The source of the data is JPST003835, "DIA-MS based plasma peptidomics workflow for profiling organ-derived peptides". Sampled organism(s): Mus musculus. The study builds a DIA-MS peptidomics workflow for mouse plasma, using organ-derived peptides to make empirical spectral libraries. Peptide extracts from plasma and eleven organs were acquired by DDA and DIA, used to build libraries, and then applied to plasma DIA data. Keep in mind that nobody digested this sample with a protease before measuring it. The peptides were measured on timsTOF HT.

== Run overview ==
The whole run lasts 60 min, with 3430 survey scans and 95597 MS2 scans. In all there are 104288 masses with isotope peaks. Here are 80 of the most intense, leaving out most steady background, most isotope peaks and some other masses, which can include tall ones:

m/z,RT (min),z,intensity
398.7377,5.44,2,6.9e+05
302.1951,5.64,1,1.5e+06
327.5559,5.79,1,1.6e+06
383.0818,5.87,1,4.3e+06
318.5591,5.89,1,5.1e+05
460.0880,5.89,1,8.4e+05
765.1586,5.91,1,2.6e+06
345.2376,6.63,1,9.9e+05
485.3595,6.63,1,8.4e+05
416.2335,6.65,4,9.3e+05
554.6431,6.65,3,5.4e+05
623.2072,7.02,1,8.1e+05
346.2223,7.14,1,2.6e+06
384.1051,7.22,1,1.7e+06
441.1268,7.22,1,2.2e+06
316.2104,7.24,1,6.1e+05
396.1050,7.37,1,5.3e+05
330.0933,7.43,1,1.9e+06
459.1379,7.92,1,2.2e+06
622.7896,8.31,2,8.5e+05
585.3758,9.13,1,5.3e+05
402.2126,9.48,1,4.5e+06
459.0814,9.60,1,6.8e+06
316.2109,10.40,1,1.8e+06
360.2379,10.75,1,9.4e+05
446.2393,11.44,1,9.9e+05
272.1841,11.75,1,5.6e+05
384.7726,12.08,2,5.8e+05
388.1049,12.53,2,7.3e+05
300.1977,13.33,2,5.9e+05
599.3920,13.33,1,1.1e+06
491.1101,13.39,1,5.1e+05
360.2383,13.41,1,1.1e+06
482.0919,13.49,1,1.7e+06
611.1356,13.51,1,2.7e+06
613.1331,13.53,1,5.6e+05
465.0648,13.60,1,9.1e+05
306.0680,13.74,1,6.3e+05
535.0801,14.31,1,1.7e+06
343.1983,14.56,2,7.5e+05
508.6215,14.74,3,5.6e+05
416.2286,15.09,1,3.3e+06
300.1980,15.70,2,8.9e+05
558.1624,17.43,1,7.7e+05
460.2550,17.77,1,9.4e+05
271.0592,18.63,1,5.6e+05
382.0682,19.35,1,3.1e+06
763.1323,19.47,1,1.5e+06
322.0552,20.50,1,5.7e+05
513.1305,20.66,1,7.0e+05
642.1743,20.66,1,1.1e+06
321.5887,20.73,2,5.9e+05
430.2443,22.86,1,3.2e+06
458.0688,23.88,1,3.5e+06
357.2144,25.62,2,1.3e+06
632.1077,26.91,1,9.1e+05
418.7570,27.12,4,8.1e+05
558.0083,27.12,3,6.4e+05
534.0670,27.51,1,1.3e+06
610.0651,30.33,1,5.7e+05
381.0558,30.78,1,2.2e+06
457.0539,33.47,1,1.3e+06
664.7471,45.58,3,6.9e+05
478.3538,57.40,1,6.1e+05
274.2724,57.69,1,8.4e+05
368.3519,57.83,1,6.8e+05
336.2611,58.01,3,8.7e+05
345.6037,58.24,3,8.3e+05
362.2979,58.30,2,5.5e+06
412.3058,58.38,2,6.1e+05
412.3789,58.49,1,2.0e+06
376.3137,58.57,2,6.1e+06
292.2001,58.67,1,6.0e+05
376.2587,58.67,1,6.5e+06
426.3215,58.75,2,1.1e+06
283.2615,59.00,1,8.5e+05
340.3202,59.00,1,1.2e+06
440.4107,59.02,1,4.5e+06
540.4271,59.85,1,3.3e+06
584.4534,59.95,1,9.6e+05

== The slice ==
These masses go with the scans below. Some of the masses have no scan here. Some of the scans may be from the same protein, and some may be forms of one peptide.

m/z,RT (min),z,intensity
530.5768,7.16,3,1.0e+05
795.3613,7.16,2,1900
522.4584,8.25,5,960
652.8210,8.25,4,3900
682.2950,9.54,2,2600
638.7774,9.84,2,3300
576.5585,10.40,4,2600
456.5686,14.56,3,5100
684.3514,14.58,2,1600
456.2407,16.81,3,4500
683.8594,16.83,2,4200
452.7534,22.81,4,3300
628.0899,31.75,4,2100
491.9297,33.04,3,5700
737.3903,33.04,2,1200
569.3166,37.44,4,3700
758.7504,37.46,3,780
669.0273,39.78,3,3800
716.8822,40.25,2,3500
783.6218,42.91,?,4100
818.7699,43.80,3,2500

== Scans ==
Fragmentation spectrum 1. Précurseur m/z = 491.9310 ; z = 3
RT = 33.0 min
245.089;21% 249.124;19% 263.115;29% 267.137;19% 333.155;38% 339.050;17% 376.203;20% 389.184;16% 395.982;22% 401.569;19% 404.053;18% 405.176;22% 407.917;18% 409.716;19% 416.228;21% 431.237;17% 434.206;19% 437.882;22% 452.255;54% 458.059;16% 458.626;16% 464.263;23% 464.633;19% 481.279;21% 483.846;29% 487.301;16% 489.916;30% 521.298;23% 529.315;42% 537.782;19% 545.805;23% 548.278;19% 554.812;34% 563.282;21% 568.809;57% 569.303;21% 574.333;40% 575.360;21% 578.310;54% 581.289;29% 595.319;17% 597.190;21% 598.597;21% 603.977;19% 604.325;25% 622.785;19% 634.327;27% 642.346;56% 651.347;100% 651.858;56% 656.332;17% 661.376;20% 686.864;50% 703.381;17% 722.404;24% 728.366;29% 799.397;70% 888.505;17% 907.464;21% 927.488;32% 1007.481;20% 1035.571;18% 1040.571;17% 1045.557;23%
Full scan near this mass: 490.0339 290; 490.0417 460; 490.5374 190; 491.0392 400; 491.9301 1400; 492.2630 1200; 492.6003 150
Hits:
1) TAFNLKAFEGKTF (confidence 99%)
Annotation: y11(2+) = 651.347 | y7 = 799.397 | y10-H2O(2+) = 568.809 | y11-H2O(2+) = 642.346 | y4 = 452.255 | y12(2+) = 686.864 | internal-AFN = 333.155 | y8 = 927.488 | y5 = 581.289 | y6 = 728.366 | b11(2+) = 604.325 | internal-AFEG = 405.176 | y5-H2O = 563.282 | y10-NH3(2+) = 569.303 | y2 = 267.137 | b4 = 434.206 | y2-H2O = 249.124 | b11-H2O(2+) = 595.319 | y9 = 1040.571

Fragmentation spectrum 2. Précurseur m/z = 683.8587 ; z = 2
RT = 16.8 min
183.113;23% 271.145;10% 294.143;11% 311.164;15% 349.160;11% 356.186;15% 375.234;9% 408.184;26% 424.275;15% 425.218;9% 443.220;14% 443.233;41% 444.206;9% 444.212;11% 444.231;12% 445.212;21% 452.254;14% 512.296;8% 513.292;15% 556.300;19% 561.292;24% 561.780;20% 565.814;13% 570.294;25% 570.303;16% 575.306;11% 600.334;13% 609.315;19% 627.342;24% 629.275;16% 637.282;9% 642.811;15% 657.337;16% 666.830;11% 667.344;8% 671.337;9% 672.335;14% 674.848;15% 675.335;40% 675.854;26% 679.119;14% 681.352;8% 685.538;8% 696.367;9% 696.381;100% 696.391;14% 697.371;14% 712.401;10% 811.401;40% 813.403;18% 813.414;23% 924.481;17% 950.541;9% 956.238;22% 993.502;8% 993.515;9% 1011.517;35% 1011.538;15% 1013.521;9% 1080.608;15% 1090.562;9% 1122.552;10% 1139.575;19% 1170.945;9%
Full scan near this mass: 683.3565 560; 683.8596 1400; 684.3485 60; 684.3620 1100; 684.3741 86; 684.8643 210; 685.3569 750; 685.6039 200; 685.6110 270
Hits:
1) NLQSLDPSHRIS (confidence 99%)
Annotation: y6 = 696.381 | precursor-NH3(2+) = 675.335 | y7 = 811.401 | y9 = 1011.517 | y10(2+) = 570.294 | y10-H2O(2+) = 561.292 | y10-NH3(2+) = 561.780 | b5 = 556.300 | y10 = 1139.575 | y8 = 924.481 | b3 = 356.186 | precursor-H2O(2+) = 674.848 | b4 = 443.220 | y10-NH3 = 1122.552 | y3 = 375.234 | internal-QSLD = 444.206 | y9-H2O = 993.515 | b6 = 671.337 | b4-H2O = 425.218 | y4 = 512.296

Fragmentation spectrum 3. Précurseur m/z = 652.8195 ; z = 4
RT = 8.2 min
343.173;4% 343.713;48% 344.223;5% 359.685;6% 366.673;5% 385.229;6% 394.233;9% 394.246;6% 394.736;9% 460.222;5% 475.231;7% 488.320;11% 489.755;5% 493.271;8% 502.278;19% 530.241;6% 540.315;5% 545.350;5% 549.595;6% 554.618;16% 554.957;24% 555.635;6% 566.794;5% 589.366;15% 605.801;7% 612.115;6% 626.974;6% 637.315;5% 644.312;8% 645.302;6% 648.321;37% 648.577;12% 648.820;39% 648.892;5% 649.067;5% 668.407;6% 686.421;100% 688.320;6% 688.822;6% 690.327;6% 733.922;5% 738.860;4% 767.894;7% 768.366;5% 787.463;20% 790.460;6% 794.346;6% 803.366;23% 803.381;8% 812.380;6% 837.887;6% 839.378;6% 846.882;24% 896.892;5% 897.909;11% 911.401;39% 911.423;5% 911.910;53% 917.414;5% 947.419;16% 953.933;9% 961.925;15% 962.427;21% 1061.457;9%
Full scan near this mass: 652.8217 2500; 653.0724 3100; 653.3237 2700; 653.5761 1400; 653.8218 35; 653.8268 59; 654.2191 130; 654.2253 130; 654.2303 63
Hits:
1) STREAWTDGRQSTESETPTKNVK (confidence 90%)
Annotation: y6 = 686.421 | b16(2+) 13C = 911.910 | y6(2+) = 343.713 | b16(2+) = 911.401 | precursor-H2O(4+) = 648.321 | b15(2+) = 846.882 | y15(3+) 13C = 554.957 | b14(2+) = 803.366 | b17(2+) 13C = 962.427 | y7 = 787.463 | y9(2+) = 502.278 | b8 = 947.419 | y15(3+) = 554.618 | b17(2+) = 961.925 | y5 = 589.366 | precursor-H2O(4+) 13C = 648.577 | y4 = 488.320 | y7(2+) 13C = 394.736 | y7(2+) = 394.233 | y9-H2O(2+) = 493.271 | y21(4+) = 605.801 | b12(2+) 13C = 688.822 | b12(2+) = 688.320 | y6-H2O = 668.407 | y7-H2O(2+) = 385.229 | internal-PTKNV = 540.315 | y10(2+) = 566.794

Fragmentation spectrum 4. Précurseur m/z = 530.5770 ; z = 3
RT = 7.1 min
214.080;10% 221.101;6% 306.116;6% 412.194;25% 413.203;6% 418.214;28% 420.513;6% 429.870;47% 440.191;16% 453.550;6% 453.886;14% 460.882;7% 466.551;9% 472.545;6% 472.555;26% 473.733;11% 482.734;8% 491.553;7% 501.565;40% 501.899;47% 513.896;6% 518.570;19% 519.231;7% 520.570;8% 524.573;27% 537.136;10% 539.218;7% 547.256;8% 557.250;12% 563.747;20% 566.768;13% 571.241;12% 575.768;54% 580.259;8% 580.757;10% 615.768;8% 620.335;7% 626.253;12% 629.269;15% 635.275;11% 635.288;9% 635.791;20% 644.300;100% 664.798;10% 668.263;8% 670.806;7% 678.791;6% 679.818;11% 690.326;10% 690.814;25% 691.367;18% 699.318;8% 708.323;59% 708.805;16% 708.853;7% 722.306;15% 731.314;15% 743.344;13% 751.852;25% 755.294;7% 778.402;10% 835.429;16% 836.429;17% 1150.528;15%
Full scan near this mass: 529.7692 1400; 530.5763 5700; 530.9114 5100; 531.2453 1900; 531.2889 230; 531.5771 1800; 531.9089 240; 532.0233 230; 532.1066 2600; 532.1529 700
Hits:
1) SSGAHGEEGSARMWK (confidence 99%)
Annotation: y11(2+) = 644.300 | y13(2+) = 708.323 | y10(2+) = 575.768 | y14(3+) 13C = 501.899 | y14(3+) = 501.565 | y7(2+) = 418.214 | precursor-H2O(3+) = 524.573 | y13(3+) = 472.555 | y14(2+) = 751.852 | a5 = 412.194 | b12(2+) = 563.747 | y11-NH3(2+) = 635.791 | y5 = 691.367 | y7 13C = 836.429 | y7 = 835.429 | b5 = 440.191 | b14(2+) = 722.306 | b13(2+) = 629.269 | y10 = 1150.528 | y10-H2O(2+) = 566.768 | y14-NH3(2+) = 743.344 | b7 = 626.253 | y8-H2O(2+) = 473.733 | y12(2+) = 679.818 | y6 = 778.402 | b3-H2O = 214.080 | y11-H2O(2+) = 635.288 | y8(2+) = 482.734 | y13-H2O(2+) = 699.318 | y9(2+) = 547.256 | b8 = 755.294 | y4 = 620.335 | y12-H2O(2+) = 670.806 | y12(3+) = 453.550

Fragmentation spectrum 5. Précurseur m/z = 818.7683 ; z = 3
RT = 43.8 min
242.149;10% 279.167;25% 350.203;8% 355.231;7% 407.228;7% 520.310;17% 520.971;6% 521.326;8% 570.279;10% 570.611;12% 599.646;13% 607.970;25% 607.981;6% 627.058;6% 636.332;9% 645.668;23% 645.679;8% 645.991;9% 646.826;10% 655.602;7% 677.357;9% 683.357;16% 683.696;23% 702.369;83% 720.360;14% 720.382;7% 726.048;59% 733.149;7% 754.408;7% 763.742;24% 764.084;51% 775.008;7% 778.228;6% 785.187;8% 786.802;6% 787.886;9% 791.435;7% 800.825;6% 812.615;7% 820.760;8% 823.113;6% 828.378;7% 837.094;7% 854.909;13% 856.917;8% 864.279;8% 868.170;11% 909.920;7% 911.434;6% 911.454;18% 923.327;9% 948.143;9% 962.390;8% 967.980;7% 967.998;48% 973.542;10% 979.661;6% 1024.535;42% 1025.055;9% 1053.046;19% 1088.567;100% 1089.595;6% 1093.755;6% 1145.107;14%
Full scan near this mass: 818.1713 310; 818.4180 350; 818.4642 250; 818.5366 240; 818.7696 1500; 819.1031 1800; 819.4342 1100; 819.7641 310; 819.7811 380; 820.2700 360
Hits:
1) SAQSSERRVVAHMPGDIIIGALF (confidence 90%)
Annotation: b21(2+) = 1088.567 | b18(2+) = 967.998 | b19(2+) = 1024.535 | y2 = 279.167 | b20(2+) = 1053.046 | b17(2+) = 911.454 | y5 = 520.310 | b22(2+) = 1145.107 | b13(2+) = 720.360 | b16(2+) = 854.909 | internal-IGA = 242.149 | y3 = 350.203 | internal-IIGA = 355.231 | y4 = 407.228

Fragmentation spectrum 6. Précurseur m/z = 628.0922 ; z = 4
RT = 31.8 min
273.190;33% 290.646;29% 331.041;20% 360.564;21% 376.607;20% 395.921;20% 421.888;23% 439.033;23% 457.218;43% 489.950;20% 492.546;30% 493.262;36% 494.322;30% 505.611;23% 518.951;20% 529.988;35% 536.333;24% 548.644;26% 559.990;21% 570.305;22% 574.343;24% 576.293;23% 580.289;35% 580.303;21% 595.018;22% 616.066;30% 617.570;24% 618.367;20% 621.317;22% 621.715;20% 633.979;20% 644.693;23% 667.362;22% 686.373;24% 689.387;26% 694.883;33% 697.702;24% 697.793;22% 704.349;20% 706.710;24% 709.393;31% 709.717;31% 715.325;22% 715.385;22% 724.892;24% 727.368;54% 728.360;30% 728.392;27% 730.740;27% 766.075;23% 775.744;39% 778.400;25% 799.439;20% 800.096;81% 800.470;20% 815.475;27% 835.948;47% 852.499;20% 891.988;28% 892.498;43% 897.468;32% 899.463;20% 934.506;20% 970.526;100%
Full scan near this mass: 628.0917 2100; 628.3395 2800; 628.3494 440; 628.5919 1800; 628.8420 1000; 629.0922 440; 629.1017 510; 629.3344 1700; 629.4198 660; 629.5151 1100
Hits:
1) LAAQWPTHVKHFPVGLFSGSKTT (confidence 90%)
Annotation: y18(2+) = 970.526 | y7 = 727.368 | internal-AAQW = 457.218 | y21(3+) = 775.744 | y5 = 493.262 | y6 = 580.289 | y9 = 897.468 | y6(2+) = 290.646 | b16(2+) = 891.988 | b5 = 570.305 | b6 = 667.362

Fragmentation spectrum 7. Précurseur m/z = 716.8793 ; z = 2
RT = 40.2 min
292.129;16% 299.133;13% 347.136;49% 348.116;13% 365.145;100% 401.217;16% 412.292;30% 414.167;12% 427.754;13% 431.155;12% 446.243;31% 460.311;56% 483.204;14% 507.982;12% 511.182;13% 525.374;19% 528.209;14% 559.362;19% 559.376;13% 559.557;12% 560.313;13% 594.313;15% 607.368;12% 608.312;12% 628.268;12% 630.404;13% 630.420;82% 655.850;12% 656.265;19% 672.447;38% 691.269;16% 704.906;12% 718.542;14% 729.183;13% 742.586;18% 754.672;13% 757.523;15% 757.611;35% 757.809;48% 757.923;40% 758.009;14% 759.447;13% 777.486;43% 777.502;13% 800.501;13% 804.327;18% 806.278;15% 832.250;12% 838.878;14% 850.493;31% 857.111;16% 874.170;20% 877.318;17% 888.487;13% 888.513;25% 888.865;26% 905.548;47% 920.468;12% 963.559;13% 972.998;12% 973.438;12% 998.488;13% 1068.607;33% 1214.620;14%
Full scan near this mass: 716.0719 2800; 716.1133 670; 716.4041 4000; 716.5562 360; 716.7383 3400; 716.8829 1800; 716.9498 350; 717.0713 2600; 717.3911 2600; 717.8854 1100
Hits:
1) NSYYQFGIKLLS (confidence 99%)
Annotation: b3 = 365.145 | y6 = 630.420 | y4 = 460.311 | b3-H2O = 347.136 | y8 = 905.548 | y7 = 777.486 | y9 = 1068.607 | internal-QFGI = 446.243 | internal-GIKL = 412.292 | y8-NH3 = 888.513 | b5 = 656.265 | b4 = 528.209 | b10 = 1214.620 | b4-NH3 = 511.182 | b3-NH3 = 348.116 | a5 = 628.268 | b8 = 973.438 | internal-SYY = 414.167 | b11-NH3(2+) = 655.850

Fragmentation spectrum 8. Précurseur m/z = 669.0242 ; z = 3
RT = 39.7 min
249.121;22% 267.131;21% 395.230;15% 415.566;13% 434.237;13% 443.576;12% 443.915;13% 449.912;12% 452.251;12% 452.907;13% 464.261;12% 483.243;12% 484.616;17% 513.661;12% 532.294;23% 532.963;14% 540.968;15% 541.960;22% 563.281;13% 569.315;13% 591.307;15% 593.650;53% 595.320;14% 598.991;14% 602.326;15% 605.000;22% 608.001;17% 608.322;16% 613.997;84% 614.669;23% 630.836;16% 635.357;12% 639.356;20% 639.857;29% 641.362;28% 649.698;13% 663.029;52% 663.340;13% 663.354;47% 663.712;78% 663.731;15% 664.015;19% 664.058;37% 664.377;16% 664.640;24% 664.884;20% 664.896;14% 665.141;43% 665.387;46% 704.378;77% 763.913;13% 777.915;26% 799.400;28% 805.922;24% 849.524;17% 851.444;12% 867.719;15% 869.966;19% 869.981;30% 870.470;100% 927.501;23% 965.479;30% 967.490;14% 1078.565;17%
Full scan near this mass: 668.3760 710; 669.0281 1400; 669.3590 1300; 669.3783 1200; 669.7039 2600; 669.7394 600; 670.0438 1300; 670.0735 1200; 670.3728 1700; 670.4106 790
Against scan 1, this peptide measures about 531.28 Da heavier. Recurring here: scan 1's y2, y4, y7 and y8. Shifted by that mass, divided by the ion's charge: that scan's b4 to 965.479 (b8 here), b11(2+) to 869.966 (b15(2+) here).
Hits:
1) RFLDTAFNLKAFEGKTF (confidence 99%)
Annotation: b6 = 704.378 | precursor-H2O(3+) = 663.029 | precursor-NH3(3+) = 663.354 | b8 = 965.479 | b11(2+) 13C = 639.857 | y7 = 799.400 | b14(2+) = 805.922 | y8 = 927.501 | b4 = 532.294 | y2-H2O = 249.121 | y2 = 267.131 | b11(2+) = 639.356 | b15(2+) = 869.966 | b9 = 1078.565 | b11-NH3(2+) = 630.836 | y3 = 395.230 | b10-NH3(2+) = 595.320 | y5-H2O = 563.281 | y4-H2O = 434.237 | b7 = 851.444 | y4 = 452.251 | b8(2+) = 483.243

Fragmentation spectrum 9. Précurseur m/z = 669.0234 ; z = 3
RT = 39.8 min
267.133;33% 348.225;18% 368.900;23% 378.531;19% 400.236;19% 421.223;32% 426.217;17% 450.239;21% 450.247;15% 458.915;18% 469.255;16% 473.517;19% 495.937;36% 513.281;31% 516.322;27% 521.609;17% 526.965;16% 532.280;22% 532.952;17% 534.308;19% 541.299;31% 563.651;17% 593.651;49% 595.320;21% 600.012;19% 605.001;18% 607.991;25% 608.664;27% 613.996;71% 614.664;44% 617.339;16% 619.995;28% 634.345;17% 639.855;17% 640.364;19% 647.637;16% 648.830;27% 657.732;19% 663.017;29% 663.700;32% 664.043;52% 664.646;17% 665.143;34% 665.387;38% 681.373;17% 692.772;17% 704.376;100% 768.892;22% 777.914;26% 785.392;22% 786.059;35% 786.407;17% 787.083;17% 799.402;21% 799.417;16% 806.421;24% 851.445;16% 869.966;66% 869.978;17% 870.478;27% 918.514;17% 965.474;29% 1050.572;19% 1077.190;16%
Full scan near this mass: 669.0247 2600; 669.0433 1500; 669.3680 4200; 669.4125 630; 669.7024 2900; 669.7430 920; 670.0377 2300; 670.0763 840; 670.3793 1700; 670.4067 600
The same precursor as scan 8 and at about the same time. Shared peaks include that scan's b4, b6, b7, b8, b15(2+), y2 and y7.
Hits:
1) RFLDTAFNLKAFEGKTF (confidence 90%)
Annotation: b6 = 704.376 | b15(2+) = 869.966 | y2 = 267.133 | precursor-H2O(3+) = 663.017 | b8 = 965.474 | b4 = 532.280 | b13-NH3(2+) = 768.892 | y7 = 799.402 | b10-NH3(2+) = 595.320 | b3-NH3 = 400.236 | b7(2+) = 426.217 | b7 = 851.445

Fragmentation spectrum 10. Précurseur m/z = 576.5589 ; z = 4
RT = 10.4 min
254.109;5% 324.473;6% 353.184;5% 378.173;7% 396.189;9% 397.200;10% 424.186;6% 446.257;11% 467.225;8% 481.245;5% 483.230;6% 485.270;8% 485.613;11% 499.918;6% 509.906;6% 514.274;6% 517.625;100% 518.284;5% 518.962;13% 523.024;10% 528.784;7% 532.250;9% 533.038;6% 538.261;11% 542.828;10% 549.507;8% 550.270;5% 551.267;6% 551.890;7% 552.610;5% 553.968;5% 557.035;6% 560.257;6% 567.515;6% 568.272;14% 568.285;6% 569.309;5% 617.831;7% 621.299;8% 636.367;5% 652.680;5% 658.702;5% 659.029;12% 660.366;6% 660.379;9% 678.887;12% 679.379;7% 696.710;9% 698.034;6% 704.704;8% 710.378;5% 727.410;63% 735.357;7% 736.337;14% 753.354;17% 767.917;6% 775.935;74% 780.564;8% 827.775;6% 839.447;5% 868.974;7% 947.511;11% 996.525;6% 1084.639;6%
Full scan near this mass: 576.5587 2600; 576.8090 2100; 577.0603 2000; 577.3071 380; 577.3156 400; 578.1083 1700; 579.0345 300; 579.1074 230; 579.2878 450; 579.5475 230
Hits:
1) ASGPPGTANPPSANPKAKPSRIST (confidence 90%)
Annotation: y15(3+) = 517.625 | y15(2+) = 775.935 | y14(2+) = 727.410 | b9 = 753.354 | b7 = 568.272 | y13(2+) = 678.887 | internal-PPGTAN = 538.261 | y19(2+) = 947.511 | y10(2+) = 542.828 | y21(3+) = 696.710 | internal-NPPS = 396.189 | b6 = 467.225 | b8-H2O = 621.299 | y14(3+) = 485.270 | y6 = 660.366 | y10 = 1084.639 | internal-PPGT = 353.184

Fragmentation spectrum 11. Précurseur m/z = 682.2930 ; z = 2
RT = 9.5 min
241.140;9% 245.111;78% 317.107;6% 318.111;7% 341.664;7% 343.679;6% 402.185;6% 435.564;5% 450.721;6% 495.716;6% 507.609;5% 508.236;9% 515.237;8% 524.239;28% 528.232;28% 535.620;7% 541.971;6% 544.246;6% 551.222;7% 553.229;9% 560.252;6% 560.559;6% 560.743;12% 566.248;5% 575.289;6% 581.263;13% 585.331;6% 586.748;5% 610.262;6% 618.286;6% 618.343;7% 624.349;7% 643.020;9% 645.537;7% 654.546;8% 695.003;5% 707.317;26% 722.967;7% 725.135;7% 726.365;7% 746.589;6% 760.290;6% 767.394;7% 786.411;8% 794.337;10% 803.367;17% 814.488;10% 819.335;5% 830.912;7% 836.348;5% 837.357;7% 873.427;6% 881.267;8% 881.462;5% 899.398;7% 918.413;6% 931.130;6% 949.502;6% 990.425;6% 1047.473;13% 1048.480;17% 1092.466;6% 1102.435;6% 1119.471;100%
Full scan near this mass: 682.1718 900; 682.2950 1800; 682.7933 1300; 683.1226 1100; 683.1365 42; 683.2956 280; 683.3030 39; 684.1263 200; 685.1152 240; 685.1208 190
Hits:
1) SDNPGVHEPGEPE (confidence 99%)
Annotation: b11 = 1119.471 | y2 = 245.111 | y5 = 528.232 | y10(2+) = 524.239 | b7 = 707.317 | y11(2+) = 581.263 | y10 = 1047.473 | y7 = 794.337 | b6-NH3 = 553.229 | y10-H2O(2+) = 515.237 | b3 = 317.107 | b10(2+) = 495.716 | b10 = 990.425 | b11-NH3 = 1102.435 | b8-NH3 = 819.335 | b8 = 836.348

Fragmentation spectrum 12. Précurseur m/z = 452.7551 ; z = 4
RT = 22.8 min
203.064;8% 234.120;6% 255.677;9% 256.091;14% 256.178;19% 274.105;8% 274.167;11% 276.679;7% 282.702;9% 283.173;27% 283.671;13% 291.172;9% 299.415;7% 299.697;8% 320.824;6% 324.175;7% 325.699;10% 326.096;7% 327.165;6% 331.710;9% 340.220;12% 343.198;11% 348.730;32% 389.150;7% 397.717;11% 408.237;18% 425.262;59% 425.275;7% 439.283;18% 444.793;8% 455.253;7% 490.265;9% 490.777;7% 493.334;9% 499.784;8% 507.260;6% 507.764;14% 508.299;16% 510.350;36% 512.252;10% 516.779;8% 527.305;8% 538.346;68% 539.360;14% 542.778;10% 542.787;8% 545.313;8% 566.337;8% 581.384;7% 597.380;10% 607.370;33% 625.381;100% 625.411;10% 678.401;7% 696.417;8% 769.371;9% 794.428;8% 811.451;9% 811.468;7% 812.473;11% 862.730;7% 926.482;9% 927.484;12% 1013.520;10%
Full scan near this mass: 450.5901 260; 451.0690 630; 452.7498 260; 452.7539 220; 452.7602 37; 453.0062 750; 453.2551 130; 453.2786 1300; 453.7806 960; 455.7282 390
Hits:
1) RKPGVSVASDWSIHLR (confidence 99%)
Annotation: b6 = 625.381 | b5 = 538.346 | y3 = 425.262 | a5 = 510.350 | b6-H2O = 607.370 | b4 = 439.283 | y3-NH3 = 408.237 | internal-ASD-H2O = 256.091 | internal-GVSV = 343.198 | y6-NH3(2+) = 397.717 | a6 = 597.380 | y9(2+) = 542.778 | y8 = 1013.520 | b10-H2O(2+) = 490.265 | y6 = 811.451 | y7 = 926.482 | internal-ASD = 274.105 | internal-SD = 203.064 | y6-NH3 = 794.428 | y8(2+) = 507.260

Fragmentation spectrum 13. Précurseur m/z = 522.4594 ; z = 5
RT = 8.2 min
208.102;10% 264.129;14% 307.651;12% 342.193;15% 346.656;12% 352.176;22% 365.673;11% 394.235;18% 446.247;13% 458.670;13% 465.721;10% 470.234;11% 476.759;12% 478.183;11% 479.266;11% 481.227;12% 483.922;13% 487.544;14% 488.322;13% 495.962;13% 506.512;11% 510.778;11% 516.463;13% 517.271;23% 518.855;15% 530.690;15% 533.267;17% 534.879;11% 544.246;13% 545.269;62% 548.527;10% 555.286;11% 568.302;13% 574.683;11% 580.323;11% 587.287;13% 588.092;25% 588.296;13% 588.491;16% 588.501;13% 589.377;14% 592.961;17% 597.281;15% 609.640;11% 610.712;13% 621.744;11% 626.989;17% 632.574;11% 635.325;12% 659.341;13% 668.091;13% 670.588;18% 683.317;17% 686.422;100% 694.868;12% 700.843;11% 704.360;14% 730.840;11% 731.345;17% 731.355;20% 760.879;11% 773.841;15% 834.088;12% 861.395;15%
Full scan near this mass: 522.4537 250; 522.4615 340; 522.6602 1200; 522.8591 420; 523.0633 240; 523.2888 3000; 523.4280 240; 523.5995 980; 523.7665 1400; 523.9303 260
Same neutral mass as scan 3, in a different charge state and at about the same time. Shared peaks include scan 3's y4, y5, y6 and y7(2+).
Hits:
1) STREAWTDGRQSTESETPTKNVK (confidence 90%)
Annotation: y6 = 686.422 | b5 = 545.269 | a5 = 517.271 | y7(2+) = 394.235 | b6 = 731.345 | y16(3+) = 592.961 | precursor-H2O(5+) = 518.855 | y5 = 589.377 | b5-H2O(2+) = 264.129 | y4 = 488.322

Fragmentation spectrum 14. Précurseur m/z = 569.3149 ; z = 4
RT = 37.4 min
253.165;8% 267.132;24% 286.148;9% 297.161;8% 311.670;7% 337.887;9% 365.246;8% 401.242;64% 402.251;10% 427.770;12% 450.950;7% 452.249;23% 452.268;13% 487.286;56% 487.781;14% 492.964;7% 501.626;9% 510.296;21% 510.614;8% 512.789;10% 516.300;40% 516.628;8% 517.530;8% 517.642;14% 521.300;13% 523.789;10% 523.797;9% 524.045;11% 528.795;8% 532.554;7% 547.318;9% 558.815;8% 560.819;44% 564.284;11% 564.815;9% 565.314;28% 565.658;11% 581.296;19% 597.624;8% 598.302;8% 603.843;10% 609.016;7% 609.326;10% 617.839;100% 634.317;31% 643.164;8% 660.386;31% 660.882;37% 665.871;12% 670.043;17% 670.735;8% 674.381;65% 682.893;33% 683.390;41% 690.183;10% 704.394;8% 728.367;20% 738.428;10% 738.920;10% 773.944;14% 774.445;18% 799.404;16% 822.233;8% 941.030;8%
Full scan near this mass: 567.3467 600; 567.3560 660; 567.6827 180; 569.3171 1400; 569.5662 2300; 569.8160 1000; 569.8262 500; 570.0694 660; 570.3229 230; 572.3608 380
Relative to scan 8, this peptide measures about 269.18 Da heavier. Recurring here: scan 8's y2, y4 and y7. Moved by the same mass, divided by the ion's charge: scan 8's b8(2+) to 617.839 (b10(2+) here), b11(2+) to 773.944 (b13(2+) here).
Hits:
1) LRRFLDTAFNLKAFEGKTF (confidence 99%)
Annotation: b10(2+) = 617.839 | b11(2+) = 674.381 | b6(2+) = 401.242 | b8(2+) = 487.286 | b9(2+) = 560.819 | b13(3+) = 516.300 | b14(3+) = 565.314 | y2 = 267.132 | y4 = 452.249 | y6 = 728.367 | y5 = 581.296 | b13(2+) 13C = 774.445 | b17(3+) = 670.043 | y7 = 799.404 | b13(2+) = 773.944 | b11-NH3(2+) = 665.871 | b12(2+) = 738.428 | b10-NH3(2+) = 609.326 | precursor-H2O(4+) = 564.815 | b2-NH3 = 253.165

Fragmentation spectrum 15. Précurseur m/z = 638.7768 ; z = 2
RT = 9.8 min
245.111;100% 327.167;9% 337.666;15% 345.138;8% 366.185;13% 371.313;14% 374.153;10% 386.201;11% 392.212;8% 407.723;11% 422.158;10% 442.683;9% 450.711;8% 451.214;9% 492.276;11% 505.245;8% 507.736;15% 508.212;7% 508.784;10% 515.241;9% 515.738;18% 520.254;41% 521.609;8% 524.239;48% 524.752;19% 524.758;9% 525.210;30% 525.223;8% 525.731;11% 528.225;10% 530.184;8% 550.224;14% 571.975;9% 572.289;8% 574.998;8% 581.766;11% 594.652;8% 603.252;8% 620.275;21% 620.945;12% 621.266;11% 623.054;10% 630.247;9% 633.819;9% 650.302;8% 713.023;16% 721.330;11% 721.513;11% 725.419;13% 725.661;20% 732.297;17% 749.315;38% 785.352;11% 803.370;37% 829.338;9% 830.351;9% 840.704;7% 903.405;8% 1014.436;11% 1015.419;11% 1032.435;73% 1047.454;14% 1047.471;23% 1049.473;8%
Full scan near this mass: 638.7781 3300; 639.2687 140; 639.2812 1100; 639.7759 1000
Relative to scan 11, this peptide measures about 87.03 Da lighter. Shared peaks include scan 11's y2, y5, y10 and y10(2+). Moved by the same mass: scan 11's b7 to 620.275 (b6 here), b8 to 749.315 (b7 here), b10 to 903.405 (b9 here), b11 to 1032.435 (b10 here).
Hits:
1) DNPGVHEPGEPE (confidence 90%)
Annotation: y2 = 245.111 | b10 = 1032.435 | y10(2+) = 524.239 | b7 = 749.315 | y10 = 1047.471 | b6 = 620.275 | b7-NH3 = 732.297 | b10-NH3 = 1015.419 | b10-H2O = 1014.436 | y3 = 374.153 | y5 = 528.225 | y10-H2O(2+) = 515.241 | b8-NH3 = 829.338 | precursor-NH3(2+) = 630.247 | b9 = 903.405 | b6-NH3 = 603.252 | b10-NH3(2+) = 508.212

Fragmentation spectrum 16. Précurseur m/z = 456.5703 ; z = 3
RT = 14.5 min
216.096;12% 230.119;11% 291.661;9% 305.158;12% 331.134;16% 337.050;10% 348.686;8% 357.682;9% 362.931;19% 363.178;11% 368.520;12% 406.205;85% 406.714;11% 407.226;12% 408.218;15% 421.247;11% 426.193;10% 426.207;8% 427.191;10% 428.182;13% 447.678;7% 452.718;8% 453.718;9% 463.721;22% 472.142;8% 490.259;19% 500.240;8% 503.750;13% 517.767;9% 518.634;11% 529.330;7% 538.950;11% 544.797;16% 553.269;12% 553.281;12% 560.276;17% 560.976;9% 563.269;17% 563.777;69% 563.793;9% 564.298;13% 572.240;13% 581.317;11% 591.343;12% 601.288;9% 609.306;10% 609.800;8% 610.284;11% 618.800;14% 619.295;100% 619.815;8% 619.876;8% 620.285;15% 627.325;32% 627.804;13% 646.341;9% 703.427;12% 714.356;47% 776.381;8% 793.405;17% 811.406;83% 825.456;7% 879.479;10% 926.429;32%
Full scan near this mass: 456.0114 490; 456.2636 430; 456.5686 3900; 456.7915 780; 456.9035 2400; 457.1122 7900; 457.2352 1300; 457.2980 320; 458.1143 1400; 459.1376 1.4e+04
Hits:
1) LQSLDPSHRISD (confidence 99%)
Annotation: y11-NH3(2+) = 619.295 | y7(2+) = 406.205 | y7 = 811.406 | y10(2+) = 563.777 | y6 = 714.356 | y5 = 627.325 | y8 = 926.429 | y8(2+) = 463.721 | y4 = 490.259 | y7-H2O = 793.405 | y11-H2O(2+) = 618.800 | y11(2+) = 627.804 | internal-QS = 216.096 | y5-H2O(2+) = 305.158 | y5-NH3 = 610.284 | y5-H2O = 609.306 | b9(2+) = 517.767 | y6(2+) = 357.682

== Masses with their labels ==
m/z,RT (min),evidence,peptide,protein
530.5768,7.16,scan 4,SSGAHGEEGSARMWK,Cox6a1
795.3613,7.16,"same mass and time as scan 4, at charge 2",SSGAHGEEGSARMWK,Cox6a1
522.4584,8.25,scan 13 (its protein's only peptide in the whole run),STREAWTDGRQSTESETPTKNVK,Gab1 (rests on one peptide)
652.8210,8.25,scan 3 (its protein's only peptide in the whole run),STREAWTDGRQSTESETPTKNVK,Gab1 (rests on one peptide)
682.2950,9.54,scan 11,SDNPGVHEPGEPE,Cpd (or a close relative)
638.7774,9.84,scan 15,DNPGVHEPGEPE,Cpd (or a close relative)
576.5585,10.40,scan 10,ASGPPGTANPPSANPKAKPSRIST,Iqsec2
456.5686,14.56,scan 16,LQSLDPSHRISD,Cck
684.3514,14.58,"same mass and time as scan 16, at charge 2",LQSLDPSHRISD,Cck
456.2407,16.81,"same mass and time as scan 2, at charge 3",NLQSLDPSHRIS,Cck
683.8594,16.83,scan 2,NLQSLDPSHRIS,Cck
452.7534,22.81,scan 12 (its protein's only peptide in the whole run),RKPGVSVASDWSIHLR,Ganab (rests on one peptide)
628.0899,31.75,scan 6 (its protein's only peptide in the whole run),LAAQWPTHVKHFPVGLFSGSKTT,Pacs1 (rests on one peptide)
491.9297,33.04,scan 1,TAFNLKAFEGKTF,Ogdhl
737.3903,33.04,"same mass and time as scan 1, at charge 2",TAFNLKAFEGKTF,Ogdhl
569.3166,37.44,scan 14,LRRFLDTAFNLKAFEGKTF,Ogdhl
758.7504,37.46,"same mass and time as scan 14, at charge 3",LRRFLDTAFNLKAFEGKTF,Ogdhl
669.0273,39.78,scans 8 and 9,RFLDTAFNLKAFEGKTF,Ogdhl
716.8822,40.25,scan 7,NSYYQFGIKLLS,Iqsec2
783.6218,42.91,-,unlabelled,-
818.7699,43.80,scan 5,SAQSSERRVVAHMPGDIIIGALF,Grm5

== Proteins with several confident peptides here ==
- Scans 1, 8, 9 and 14: 3 peptides of 2-oxoglutarate dehydrogenase-like, mitochondrial (Ogdhl, E9Q7L0). These scans cover residues 1011-1029 of its 1029 residues.
- Scans 2 and 16: 2 peptides of Cholecystokinin (Cck, P09240). These scans cover residues 82-94 of its 115 residues.
- Scans 7 and 10: 2 peptides of IQ motif and SEC7 domain-containing protein 2 (Iqsec2, Q5DU25). These scans cover residues 1027-1038 and 1453-1476 of its 1478 residues.
- Scans 11 and 15: 2 peptides of Carboxypeptidase D (Cpd, O89001). These scans cover residues 543-555 of its 1377 residues. Each could also come from a close relative.